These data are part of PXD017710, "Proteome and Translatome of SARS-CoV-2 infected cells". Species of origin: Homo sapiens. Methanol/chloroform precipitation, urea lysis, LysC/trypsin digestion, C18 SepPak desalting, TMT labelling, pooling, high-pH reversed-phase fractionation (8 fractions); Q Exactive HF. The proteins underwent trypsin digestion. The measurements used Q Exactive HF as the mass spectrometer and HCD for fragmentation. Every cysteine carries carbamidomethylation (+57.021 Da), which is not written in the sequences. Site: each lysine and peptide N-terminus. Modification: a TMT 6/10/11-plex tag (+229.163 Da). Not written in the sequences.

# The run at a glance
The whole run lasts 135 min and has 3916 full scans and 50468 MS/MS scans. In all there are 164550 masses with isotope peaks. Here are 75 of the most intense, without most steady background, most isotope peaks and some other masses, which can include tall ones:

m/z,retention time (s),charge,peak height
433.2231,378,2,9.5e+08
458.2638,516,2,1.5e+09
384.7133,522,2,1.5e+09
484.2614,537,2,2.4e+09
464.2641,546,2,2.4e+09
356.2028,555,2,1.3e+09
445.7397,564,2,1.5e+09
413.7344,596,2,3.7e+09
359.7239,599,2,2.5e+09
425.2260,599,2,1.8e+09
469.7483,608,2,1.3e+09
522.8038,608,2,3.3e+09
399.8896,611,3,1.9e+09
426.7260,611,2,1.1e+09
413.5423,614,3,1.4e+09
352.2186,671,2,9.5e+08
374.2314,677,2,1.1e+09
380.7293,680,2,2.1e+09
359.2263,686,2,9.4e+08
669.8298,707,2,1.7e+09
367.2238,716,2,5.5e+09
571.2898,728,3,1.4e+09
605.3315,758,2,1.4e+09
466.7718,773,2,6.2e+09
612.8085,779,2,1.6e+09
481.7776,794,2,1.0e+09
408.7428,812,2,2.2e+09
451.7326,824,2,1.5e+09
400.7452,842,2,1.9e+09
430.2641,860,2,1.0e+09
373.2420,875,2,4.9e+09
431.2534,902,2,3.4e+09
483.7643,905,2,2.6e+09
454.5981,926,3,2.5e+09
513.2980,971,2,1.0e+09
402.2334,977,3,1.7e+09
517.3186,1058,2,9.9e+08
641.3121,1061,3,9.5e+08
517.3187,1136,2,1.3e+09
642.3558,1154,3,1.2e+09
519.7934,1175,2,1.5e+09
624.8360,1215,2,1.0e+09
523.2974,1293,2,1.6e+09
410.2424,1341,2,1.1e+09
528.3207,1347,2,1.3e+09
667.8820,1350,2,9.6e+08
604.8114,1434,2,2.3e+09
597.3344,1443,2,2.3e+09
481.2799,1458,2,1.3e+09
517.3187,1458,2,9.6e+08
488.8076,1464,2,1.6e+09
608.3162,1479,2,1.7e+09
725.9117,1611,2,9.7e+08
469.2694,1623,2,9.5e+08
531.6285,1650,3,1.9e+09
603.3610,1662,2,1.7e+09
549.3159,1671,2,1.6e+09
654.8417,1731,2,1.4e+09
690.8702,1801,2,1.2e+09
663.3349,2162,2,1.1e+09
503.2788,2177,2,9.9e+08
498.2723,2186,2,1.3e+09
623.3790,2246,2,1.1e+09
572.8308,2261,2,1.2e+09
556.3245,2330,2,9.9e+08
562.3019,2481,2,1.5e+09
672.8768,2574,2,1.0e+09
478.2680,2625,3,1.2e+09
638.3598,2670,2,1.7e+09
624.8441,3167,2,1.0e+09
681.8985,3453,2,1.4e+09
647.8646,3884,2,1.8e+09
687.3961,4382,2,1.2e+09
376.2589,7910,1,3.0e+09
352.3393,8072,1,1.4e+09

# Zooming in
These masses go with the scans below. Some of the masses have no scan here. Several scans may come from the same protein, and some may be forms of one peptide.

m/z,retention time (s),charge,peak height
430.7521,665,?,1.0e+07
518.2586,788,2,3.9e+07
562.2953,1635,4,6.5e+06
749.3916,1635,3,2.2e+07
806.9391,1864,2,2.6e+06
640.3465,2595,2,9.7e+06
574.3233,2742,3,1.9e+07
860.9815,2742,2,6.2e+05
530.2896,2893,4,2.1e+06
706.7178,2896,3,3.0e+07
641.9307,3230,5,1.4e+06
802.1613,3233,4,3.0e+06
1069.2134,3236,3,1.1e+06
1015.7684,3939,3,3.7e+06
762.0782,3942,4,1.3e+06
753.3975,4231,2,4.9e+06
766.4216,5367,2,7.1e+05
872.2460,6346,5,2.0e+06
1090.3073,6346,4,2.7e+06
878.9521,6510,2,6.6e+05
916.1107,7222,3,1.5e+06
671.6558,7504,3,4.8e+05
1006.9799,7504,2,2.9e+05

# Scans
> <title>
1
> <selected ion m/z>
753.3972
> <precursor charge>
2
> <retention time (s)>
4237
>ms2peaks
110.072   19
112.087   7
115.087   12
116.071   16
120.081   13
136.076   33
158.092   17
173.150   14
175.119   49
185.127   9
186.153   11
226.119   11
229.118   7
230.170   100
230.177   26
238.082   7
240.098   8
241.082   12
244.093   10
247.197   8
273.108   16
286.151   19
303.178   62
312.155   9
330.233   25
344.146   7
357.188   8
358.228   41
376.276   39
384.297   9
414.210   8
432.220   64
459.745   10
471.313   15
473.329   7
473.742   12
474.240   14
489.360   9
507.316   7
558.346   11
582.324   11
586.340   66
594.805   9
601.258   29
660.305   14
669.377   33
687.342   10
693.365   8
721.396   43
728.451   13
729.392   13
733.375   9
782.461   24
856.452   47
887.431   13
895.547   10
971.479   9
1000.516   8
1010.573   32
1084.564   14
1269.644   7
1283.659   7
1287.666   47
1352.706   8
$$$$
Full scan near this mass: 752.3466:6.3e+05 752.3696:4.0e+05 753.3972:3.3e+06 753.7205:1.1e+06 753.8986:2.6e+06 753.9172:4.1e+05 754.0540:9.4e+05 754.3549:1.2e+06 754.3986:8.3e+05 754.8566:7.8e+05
Interpreted peaks:
imm. R-NH3 112.09
y1-NH3 158.09
y1 175.12
cleaved tag 230.17
y2-NH3 286.15
y2 303.18
a1 330.23
b1 358.23
y3-H2O 414.21
y3 432.22
b2 471.31
a3 558.35
b3 586.34
b4-CH4SO 669.38
parent-CH4SO²⁺ 721.40
b4 733.38
b5-CH4SO 782.46
y7-CH4SO 856.45
b6-CH4SO 895.55
y8-CH4SO 971.48
b7-CH4SO 1010.57
y9-CH4SO 1084.56
Rank 1: QLDM(ox)ILDEQR [very high, 99%]

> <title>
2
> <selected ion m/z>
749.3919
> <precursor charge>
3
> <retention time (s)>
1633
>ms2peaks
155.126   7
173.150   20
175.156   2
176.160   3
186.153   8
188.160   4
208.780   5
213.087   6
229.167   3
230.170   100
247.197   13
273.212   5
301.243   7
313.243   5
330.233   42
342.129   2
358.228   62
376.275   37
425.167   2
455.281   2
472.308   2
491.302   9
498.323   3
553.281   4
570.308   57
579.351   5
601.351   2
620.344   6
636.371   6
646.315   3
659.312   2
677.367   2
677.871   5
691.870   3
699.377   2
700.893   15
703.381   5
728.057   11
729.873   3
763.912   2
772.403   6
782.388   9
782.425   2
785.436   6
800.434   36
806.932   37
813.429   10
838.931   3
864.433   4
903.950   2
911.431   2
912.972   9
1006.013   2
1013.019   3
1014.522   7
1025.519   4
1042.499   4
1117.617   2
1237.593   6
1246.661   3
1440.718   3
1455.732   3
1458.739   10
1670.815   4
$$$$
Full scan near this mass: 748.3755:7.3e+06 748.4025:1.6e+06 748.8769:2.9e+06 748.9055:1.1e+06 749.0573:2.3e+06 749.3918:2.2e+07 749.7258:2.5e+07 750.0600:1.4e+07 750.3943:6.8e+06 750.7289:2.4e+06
Interpreted peaks:
cleaved tag 230.17
a1 330.23
int PDE 342.13
b1 358.23
y1 376.28
int PDPD 425.17
b2 455.28
y2 491.30
b3-NH3 553.28
b3 570.31
int ENK 601.35
y3 620.34
b8²⁺ 691.87
y4-CH4SO 703.38
parent-CH4SO³⁺ 728.06
b5 782.39
y5-CH4SO 800.43
y10-CH4SO²⁺ 806.93
int PDENK 813.43
y10²⁺ 838.93
y5 864.43
b6 911.43
Rank 1: QPDPDENKPM(ox)EDK [very high, 99%]

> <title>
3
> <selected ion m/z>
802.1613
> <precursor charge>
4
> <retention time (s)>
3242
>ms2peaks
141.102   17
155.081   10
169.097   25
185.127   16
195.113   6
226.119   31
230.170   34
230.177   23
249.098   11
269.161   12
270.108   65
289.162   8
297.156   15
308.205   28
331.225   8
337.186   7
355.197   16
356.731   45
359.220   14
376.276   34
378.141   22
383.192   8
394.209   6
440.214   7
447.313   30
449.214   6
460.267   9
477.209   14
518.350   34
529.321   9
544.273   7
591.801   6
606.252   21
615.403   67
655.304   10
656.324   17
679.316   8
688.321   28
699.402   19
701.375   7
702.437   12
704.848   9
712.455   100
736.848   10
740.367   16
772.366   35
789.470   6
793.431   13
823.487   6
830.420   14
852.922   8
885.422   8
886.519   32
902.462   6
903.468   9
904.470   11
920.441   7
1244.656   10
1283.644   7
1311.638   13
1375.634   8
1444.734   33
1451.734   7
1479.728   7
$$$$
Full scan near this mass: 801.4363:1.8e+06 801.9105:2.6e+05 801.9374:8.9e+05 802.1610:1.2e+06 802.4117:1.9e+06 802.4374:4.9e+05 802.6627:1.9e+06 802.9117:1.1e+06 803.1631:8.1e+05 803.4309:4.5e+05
Interpreted peaks:
int PA-CO 141.10
int PG 155.08
int PA 169.10
int PP 195.11
int QP 226.12
cleaved tag 230.17
int PGD 270.11
int APAG 297.16
y4²⁺ 308.21
int PAPA 337.19
y5²⁺ 356.73
y1 376.28
int PGDL 383.19
int QPPA 394.21
int PGDLG 440.21
y2 447.31
y3 518.35
y4 615.40
b10-H2O²⁺ 679.32
b10²⁺ 688.32
b4 701.38
y5 712.46
b11²⁺ 736.85
b12²⁺ 772.37
y6-NH3 823.49
b5 830.42
b16²⁺ 920.44
b10-CH4SO 1311.64
b10 1375.63
b12-CH4SO 1479.73
Rank 1: DRAEEPM(ox)ATEPAPAGAPGDLGSQPPAAK [high, 90%]

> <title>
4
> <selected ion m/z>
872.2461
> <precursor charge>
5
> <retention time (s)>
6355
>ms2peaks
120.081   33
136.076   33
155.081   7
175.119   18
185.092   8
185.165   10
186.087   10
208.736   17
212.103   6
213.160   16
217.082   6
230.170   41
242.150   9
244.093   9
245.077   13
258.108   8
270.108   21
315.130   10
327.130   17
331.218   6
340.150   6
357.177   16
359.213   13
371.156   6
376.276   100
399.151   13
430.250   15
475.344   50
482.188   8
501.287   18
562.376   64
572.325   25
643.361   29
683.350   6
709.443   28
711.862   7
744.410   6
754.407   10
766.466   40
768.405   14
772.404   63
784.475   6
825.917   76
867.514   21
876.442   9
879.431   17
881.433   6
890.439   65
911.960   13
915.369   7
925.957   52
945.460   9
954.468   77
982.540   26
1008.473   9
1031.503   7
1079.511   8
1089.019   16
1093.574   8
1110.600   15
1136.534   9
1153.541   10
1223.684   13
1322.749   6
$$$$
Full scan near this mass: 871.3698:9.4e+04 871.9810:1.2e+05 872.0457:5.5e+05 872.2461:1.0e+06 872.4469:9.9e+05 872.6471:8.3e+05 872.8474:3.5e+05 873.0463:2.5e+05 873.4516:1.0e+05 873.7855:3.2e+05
Interpreted peaks:
imm. F 120.08
int GP 155.08
int VI-CO 185.17
int GQ 186.09
int GPG 212.10
int VI 213.16
int DT 217.08
cleaved tag 230.17
int IQ 242.15
int EN 244.09
int DE 245.08
int QE 258.11
int PGD 270.11
int GQE 315.13
int GPGD 327.13
a1 331.22
int QEV 357.18
b1 359.21
y1 376.28
int PGDE 399.15
b2 430.25
y2 475.34
b3 501.29
y3 562.38
b4 572.33
b5 643.36
b11²⁺ 683.35
y4 709.44
b12²⁺ 711.86
a6 744.41
y5 766.47
b13²⁺ 768.41
b6 772.40
b14²⁺ 825.92
y6 867.51
b15-H2O²⁺ 881.43
b15²⁺ 890.44
b16²⁺ 925.96
b17-H2O²⁺ 945.46
b17²⁺ 954.47
y7 982.54
b19²⁺ 1031.50
b20²⁺ 1089.02
y8-NH3 1093.57
y8 1110.60
b21²⁺ 1153.54
y9 1223.68
y10 1322.75
Rank 1: EAAAAEPPRENGLDEAGPGDETTGQEVIVIQDTGFSVK as its M+1 isotope [very high, 99%]

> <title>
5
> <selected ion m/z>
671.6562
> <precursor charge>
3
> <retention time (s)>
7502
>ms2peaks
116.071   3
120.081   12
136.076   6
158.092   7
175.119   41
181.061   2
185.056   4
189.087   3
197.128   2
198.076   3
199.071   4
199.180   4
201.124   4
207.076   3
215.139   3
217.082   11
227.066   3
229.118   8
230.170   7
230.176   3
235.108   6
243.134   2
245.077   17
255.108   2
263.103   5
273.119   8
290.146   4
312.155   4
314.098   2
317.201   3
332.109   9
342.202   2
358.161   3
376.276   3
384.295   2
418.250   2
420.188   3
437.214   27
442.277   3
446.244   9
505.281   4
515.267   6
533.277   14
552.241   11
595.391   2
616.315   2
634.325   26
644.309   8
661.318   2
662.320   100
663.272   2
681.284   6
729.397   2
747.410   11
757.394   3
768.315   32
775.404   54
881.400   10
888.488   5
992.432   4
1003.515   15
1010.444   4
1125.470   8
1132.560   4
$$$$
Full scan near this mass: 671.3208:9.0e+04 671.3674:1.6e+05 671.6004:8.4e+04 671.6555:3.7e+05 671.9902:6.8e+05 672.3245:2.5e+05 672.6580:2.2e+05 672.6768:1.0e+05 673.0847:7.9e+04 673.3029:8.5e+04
Interpreted peaks:
imm. F 120.08
y1-NH3 158.09
y1 175.12
int ES-CO 189.09
int ES-H2O 199.07
int LS 201.12
int EL-CO 215.14
int ES 217.08
int DE-H2O 227.07
int ID 229.12
cleaved tag 230.17
int DF-CO 235.11
int EL 243.13
int DE 245.08
int DF 263.10
y2-NH3 273.12
y2 290.15
int SED-H2O 314.10
b1 317.20
int SED 332.11
int LID 342.20
int IDE 358.16
a2 418.25
y3-NH3 420.19
y3 437.21
b2 446.24
a3 505.28
b3-H2O 515.27
b3 533.28
y4 552.24
a4 634.33
b4-H2O 644.31
b4 662.32
y5-H2O 663.27
y5 681.28
a5 747.41
b5-H2O 757.39
y6 768.32
b5 775.40
y7 881.40
b6 888.49
y8-H2O 992.43
b7 1003.52
y8 1010.44
y9 1125.47
b8 1132.56
Rank 1: SESELIDELSEDFDR [very high, 99%]

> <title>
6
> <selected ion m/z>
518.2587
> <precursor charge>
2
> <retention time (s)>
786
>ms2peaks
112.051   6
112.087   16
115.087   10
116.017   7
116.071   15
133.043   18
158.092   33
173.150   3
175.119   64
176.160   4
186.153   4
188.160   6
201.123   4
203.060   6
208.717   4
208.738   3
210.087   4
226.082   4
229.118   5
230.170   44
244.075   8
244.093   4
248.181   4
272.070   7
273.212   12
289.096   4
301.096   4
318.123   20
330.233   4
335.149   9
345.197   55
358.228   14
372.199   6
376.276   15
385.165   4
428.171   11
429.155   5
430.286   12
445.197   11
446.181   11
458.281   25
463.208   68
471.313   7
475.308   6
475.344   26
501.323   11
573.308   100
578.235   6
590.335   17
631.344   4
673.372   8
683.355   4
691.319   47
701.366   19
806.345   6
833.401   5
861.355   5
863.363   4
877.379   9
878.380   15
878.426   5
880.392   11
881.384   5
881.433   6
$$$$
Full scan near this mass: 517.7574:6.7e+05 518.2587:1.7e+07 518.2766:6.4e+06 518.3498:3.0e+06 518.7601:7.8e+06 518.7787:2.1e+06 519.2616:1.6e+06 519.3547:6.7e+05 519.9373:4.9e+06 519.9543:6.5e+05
Interpreted peaks: none
Rank 1: unknown

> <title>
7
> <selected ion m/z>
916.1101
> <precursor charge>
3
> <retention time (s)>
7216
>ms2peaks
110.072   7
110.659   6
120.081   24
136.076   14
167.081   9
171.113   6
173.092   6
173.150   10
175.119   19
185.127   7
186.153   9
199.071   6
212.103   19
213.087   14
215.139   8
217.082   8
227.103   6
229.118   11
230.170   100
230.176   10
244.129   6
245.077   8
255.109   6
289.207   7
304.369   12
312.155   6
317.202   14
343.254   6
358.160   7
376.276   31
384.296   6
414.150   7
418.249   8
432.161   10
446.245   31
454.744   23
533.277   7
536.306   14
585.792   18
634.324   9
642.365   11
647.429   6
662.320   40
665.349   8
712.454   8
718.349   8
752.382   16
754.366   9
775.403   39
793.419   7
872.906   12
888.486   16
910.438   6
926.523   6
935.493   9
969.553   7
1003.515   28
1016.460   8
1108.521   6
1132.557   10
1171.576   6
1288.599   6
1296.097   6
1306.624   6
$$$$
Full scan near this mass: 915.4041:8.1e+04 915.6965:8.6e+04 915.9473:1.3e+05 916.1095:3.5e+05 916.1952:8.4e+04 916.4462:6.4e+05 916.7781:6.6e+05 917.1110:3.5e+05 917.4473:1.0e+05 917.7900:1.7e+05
Against scan 5, this peptide measures about 733.36 Da heavier. Shared peaks include that scan's b1, b2, b3, b4, b5, b6, b7 and b8.
Interpreted peaks:
imm. F 120.08
int ES-H2O 199.07
int ES 217.08
int ID 229.12
cleaved tag 230.17
int DE 245.08
a1 289.21
b1 317.20
int IDE 358.16
y1 376.28
a2 418.25
b2 446.25
y5²⁺ 454.74
b3 533.28
y2 536.31
y7²⁺ 585.79
a4 634.32
b4 662.32
y3 665.35
y4 752.38
b5 775.40
b6 888.49
parent-NH3³⁺ 910.44
b7 1003.52
b8 1132.56
Rank 1: SESELIDELSEDFDRSECK [very high, 99%]

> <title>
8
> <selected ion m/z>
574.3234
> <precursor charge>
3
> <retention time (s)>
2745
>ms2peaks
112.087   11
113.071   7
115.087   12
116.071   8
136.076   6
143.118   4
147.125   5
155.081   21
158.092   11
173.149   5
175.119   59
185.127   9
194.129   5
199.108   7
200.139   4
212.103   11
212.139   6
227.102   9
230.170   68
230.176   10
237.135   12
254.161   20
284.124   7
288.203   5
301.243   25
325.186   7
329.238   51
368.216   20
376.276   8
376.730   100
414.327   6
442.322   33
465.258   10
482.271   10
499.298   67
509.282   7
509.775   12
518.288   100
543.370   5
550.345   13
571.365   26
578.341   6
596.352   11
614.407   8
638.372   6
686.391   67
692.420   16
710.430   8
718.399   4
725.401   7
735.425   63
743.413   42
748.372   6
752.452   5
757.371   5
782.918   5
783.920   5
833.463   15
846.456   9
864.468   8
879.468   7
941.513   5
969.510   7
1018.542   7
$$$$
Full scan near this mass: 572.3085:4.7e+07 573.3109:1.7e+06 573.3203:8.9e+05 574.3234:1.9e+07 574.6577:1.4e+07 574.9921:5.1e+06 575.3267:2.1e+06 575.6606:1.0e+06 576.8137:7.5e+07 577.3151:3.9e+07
Interpreted peaks:
imm. R-NH3 112.09
int GP 155.08
y1-NH3 158.09
y1 175.12
int PE-CO 199.11
int PN 212.10
int PE 227.10
cleaved tag 230.17
int PR 254.16
int GPE 284.12
y2 288.20
a1 301.24
int PNL 325.19
b1 329.24
y6-NH3²⁺ 368.22
y6²⁺ 376.73
a2 414.33
b2 442.32
int PRPN 465.26
y4-NH3 482.27
y4 499.30
y9-H2O²⁺ 509.28
y9-NH3²⁺ 509.78
y9²⁺ 518.29
a3 543.37
b3 571.37
int PRPNL 578.34
y5-NH3 638.37
b4 686.39
b5-H2O 725.40
y6-NH3 735.43
b5 743.41
y6 752.45
y7-NH3 864.47
a7 941.51
b7 969.51
y9-NH3 1018.54
Rank 1: VIEDGPEPRPNLR [very high, 99%]

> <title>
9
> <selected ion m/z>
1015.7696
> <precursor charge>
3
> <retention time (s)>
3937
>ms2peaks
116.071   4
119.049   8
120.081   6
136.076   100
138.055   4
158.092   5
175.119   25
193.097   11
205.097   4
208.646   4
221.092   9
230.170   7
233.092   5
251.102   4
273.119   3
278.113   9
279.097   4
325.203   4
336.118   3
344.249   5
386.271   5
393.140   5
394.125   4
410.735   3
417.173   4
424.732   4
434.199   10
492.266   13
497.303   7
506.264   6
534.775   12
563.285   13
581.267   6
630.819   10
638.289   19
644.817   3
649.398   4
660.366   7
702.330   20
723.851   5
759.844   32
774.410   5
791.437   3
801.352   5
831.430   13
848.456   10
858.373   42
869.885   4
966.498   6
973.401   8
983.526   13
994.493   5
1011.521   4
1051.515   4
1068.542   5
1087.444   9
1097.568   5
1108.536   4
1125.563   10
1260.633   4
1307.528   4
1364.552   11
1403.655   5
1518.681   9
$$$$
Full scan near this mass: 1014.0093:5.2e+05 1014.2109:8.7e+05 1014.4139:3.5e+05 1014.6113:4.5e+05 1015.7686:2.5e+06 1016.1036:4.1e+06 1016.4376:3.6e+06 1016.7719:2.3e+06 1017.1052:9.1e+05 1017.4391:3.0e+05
Interpreted peaks:
imm. F 120.08
imm. Y 136.08
y1-NH3 158.09
y1 175.12
int YG-CO 193.10
int GF 205.10
int YG 221.09
cleaved tag 230.17
int YD-CO 251.10
y2-NH3 273.12
int YN 278.11
int YD 279.10
int GYD 336.12
b1 386.27
int YND 393.14
int YDD 394.13
y4-NH3 417.17
b7²⁺ 424.73
y4 434.20
b3-NH3 497.30
b8²⁺ 506.26
b9²⁺ 534.78
b10²⁺ 563.29
y5 581.27
y6 638.29
b11²⁺ 644.82
b4-NH3 660.37
b12²⁺ 702.33
b13²⁺ 759.84
b6-NH3 774.41
b6 791.44
y7 801.35
b7-NH3 831.43
b7 848.46
y8 858.37
b15²⁺ 869.89
y9 973.40
a8 983.53
b8-NH3 994.49
b8 1011.52
b9-NH3 1051.52
b9 1068.54
y10 1087.44
a10 1097.57
b10-NH3 1108.54
b10 1125.56
y12 1307.53
y13 1364.55
b12 1403.66
b13 1518.68
Rank 1: RGAYGGGYGGYDDYGGYNDGYGFGSDR [very high, 99%]

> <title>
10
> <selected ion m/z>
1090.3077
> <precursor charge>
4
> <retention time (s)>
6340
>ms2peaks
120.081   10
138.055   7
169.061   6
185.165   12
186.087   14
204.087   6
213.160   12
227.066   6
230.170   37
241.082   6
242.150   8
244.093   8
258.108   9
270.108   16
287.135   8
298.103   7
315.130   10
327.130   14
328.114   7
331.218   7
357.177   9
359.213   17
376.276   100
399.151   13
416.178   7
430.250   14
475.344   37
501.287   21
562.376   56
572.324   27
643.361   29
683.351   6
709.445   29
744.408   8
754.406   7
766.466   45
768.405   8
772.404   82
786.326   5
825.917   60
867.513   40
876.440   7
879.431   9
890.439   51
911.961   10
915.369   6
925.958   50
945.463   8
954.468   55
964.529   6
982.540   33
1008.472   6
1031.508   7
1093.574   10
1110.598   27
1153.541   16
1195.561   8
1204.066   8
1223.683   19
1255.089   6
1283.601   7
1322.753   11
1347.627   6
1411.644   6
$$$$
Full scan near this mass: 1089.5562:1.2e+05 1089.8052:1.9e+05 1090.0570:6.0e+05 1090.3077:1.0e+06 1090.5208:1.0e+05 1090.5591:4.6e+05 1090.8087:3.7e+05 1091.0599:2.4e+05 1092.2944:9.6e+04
Interpreted peaks:
imm. F 120.08
int VI-CO 185.17
int GQ 186.09
int VI 213.16
cleaved tag 230.17
int IQ 242.15
int EN 244.09
int QE 258.11
int PGD 270.11
int TGQ 287.14
int GQE 315.13
int GPGD 327.13
a1 331.22
int QEV 357.18
b1 359.21
y1 376.28
int PGDE 399.15
int TGQE 416.18
b2 430.25
y2 475.34
b3 501.29
y3 562.38
b4 572.32
b5 643.36
b11²⁺ 683.35
y4 709.45
a6 744.41
y5 766.47
b13²⁺ 768.41
b6 772.40
b14²⁺ 825.92
y6 867.51
b15²⁺ 890.44
b16²⁺ 925.96
b17-H2O²⁺ 945.46
b17²⁺ 954.47
y7-H2O 964.53
y7 982.54
b19²⁺ 1031.51
y8-NH3 1093.57
y8 1110.60
b21²⁺ 1153.54
b22-NH3²⁺ 1195.56
b22²⁺ 1204.07
y9 1223.68
y10 1322.75
b26²⁺ 1411.64
Rank 1: EAAAAEPPRENGLDEAGPGDETTGQEVIVIQDTGFSVK as its M+2 isotope [very high, 99%]

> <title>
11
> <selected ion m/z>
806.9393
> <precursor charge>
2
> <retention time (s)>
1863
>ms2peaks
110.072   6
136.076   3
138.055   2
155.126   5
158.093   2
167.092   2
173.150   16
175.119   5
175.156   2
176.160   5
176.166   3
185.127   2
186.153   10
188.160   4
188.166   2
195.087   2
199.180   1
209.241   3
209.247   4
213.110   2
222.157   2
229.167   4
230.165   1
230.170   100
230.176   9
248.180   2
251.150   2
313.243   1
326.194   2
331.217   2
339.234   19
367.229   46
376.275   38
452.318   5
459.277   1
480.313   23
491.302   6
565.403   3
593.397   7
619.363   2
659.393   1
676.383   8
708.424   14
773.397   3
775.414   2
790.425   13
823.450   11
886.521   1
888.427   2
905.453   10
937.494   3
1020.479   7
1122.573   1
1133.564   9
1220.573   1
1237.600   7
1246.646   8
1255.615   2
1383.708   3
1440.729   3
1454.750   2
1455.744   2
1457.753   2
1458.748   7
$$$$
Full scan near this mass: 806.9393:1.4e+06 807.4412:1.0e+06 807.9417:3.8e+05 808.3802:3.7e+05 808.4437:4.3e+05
Interpreted peaks:
imm. H 110.07
cleaved tag 230.17
a1 339.23
b1 367.23
y1 376.28
a2 452.32
b2 480.31
y2 491.30
a3 565.40
b3 593.40
y3 619.36
y4 676.38
b4 708.42
y5-NH3 773.40
y5 790.43
b5 823.45
y6-NH3 888.43
y6 905.45
b6 937.49
y7 1020.48
b8 1122.57
y8 1133.56
b9-NH3 1220.57
b9 1237.60
y9 1246.65
Rank 1: HLLDDNGQDK [very high, 99%]

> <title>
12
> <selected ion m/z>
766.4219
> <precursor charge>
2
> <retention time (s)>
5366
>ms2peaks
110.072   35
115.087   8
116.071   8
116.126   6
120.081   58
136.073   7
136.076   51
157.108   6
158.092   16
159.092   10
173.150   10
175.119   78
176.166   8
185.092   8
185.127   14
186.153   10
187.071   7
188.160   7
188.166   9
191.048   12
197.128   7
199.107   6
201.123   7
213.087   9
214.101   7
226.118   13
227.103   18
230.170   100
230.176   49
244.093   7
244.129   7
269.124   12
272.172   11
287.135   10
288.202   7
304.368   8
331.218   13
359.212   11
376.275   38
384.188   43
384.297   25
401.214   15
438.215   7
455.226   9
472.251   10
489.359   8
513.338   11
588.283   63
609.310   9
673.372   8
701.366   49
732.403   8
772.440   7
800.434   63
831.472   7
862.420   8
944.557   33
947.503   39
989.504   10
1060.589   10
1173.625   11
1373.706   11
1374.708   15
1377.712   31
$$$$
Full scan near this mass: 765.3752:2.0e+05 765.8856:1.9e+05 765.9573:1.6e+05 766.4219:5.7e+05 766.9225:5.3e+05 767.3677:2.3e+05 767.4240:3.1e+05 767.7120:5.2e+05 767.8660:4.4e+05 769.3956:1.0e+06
Interpreted peaks:
imm. F 120.08
y1-H2O 157.11
y1-NH3 158.09
y1 175.12
int LA 185.13
int PE-CO 199.11
int PE 227.10
cleaved tag 230.17
y2-NH3 287.14
a1 331.22
b1 359.21
y3-NH3 384.19
y3 401.21
y4-NH3 455.23
y4 472.25
b3 588.28
a4 673.37
b4 701.37
y6 732.40
a5 772.44
b5 800.43
y7 831.47
y8 944.56
b6 947.50
b7 1060.59
y10 1173.63
Rank 1: ENDLVFLAPER [very high, 99%]

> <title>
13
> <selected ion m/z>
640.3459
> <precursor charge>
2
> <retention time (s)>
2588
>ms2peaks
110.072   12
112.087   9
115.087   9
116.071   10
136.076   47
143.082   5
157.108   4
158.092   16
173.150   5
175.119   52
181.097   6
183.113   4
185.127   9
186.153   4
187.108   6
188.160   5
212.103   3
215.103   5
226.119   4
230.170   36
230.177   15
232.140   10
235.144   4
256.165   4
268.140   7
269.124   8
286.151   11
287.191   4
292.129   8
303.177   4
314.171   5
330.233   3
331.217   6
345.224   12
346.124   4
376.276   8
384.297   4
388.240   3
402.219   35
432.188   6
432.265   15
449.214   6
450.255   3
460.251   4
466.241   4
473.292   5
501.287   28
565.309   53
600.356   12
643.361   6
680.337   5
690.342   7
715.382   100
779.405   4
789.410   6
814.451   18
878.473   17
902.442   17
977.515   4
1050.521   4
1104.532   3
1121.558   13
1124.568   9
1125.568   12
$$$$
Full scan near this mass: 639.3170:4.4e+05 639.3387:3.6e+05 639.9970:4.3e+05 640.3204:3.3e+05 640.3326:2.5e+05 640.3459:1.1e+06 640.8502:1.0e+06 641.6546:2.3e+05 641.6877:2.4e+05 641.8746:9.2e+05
Interpreted peaks:
imm. R-NH3 112.09
imm. Y 136.08
y1-H2O 157.11
y1-NH3 158.09
y1 175.12
int DV-CO 187.11
int DV 215.10
cleaved tag 230.17
y2-NH3 286.15
b1 287.19
int YQ 292.13
y2 303.18
int DVV 314.17
b2 402.22
y3-NH3 449.21
y3 466.24
a3 473.29
b3 501.29
y4 565.31
b4 600.36
y5 680.34
b5 715.38
y6 779.41
b6 814.45
y7 878.47
b7 977.52
Rank 1: GDVVDVYQR [very high, 99%]

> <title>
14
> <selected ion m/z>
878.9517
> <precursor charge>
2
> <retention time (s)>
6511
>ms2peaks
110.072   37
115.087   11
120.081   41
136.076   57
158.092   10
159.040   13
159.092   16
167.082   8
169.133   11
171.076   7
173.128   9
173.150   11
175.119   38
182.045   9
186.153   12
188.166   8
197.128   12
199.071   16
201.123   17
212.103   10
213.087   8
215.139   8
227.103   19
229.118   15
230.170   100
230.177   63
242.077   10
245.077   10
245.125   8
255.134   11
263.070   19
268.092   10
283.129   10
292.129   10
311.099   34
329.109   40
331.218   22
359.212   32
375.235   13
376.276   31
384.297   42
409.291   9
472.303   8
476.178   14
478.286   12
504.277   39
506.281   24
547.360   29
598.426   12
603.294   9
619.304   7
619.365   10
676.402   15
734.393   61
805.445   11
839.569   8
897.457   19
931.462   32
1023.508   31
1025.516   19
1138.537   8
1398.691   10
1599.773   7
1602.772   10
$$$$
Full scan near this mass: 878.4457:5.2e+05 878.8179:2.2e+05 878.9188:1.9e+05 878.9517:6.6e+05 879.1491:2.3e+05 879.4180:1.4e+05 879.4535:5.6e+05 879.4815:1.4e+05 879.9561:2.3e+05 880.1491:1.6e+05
Interpreted peaks:
imm. F 120.08
imm. Y 136.08
y1-NH3 158.09
y1 175.12
cleaved tag 230.17
y2-NH3 245.13
a1 331.22
b1 359.21
y3 375.24
a2 478.29
y4 504.28
b2 506.28
y5 619.30
b3 619.37
b4 734.39
b5 897.46
y8 1023.51
b6 1025.52
y9 1138.54
y11 1398.69
Rank 1: EFLDYQLDELSR [very high, 99%]

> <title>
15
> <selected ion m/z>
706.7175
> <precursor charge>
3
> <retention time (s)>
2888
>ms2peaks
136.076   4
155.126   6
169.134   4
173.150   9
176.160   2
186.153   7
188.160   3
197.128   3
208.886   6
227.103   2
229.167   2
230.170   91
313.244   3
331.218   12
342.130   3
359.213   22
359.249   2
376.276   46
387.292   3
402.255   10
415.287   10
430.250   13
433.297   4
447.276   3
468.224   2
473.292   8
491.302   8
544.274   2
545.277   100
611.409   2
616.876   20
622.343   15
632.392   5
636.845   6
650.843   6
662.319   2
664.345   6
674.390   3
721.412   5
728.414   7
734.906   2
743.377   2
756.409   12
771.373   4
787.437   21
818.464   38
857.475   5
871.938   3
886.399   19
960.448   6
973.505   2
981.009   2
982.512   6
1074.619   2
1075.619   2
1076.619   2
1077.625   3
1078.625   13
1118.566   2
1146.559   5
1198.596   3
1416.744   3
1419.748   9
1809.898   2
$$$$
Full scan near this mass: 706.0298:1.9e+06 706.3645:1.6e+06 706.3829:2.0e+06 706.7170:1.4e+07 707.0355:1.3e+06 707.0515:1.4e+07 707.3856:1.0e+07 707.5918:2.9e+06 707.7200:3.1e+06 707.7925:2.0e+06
Interpreted peaks:
int PV-CO 169.13
int PV 197.13
int PE 227.10
cleaved tag 230.17
a1 331.22
int DPE 342.13
b1 359.21
y1-NH3 359.25
y1 376.28
int GK-CO 387.29
a2 402.26
int GK 415.29
b2 430.25
y2-H2O 473.29
y2 491.30
b3 545.28
int GKPV 611.41
y7²⁺ 616.88
y3 622.34
b8²⁺ 650.84
y8²⁺ 674.39
y4 721.41
a5 743.38
int PEDGK 756.41
b5 771.37
y10²⁺ 787.44
y5 818.46
b12²⁺ 871.94
b6 886.40
Rank 1: EADPEDGKPVMDK [very high, 99%]

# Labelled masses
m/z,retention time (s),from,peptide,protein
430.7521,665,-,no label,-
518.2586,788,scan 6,no label,-
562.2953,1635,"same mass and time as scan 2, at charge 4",QPDPDENKPM(ox)EDK,CAST
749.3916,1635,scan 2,QPDPDENKPM(ox)EDK,CAST
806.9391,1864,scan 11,HLLDDNGQDK,CAST
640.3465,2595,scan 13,GDVVDVYQR,MGAT4B
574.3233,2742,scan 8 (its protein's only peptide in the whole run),VIEDGPEPRPNLR,AQR (rests on one peptide)
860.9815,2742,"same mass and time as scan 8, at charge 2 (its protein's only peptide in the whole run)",VIEDGPEPRPNLR,AQR (rests on one peptide)
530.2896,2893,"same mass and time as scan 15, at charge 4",EADPEDGKPVMDK,CAST
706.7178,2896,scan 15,EADPEDGKPVMDK,CAST
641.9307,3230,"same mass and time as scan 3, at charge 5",DRAEEPM(ox)ATEPAPAGAPGDLGSQPPAAK,CLUH
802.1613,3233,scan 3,DRAEEPM(ox)ATEPAPAGAPGDLGSQPPAAK,CLUH
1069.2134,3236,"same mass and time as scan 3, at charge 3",DRAEEPM(ox)ATEPAPAGAPGDLGSQPPAAK,CLUH
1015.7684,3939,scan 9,RGAYGGGYGGYDDYGGYNDGYGFGSDR,HNRNPH2
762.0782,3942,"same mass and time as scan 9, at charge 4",RGAYGGGYGGYDDYGGYNDGYGFGSDR,HNRNPH2
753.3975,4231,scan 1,QLDM(ox)ILDEQR,LMAN1
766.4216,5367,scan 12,ENDLVFLAPER,SETX
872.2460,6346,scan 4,EAAAAEPPRENGLDEAGPGDETTGQEVIVIQDTGFSVK as its M+1 isotope,CLUH
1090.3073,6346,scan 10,EAAAAEPPRENGLDEAGPGDETTGQEVIVIQDTGFSVK as its M+2 isotope,CLUH
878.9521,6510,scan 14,EFLDYQLDELSR,SETX
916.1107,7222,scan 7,SESELIDELSEDFDRSECK,CAST
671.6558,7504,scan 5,SESELIDELSEDFDR,CAST
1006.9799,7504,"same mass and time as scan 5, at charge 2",SESELIDELSEDFDR,CAST

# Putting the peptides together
- Scans 2, 5, 7, 11 and 15: 5 peptides of Calpastatin (CAST, P20810). These scans cover residues 364-382, 445-457, 582-594 and 620-629 of its 708 residues.
- Scans 3, 4 and 10: 2 peptides of Clustered mitochondria protein homolog (CLUH, O75153). These scans cover residues 14-51 and 1274-1301 of its 1309 residues.
- Scans 12 and 14: 2 peptides of Probable helicase senataxin (SETX, Q7Z333). These scans cover residues 1807-1817 and 2085-2096 of its 2677 residues.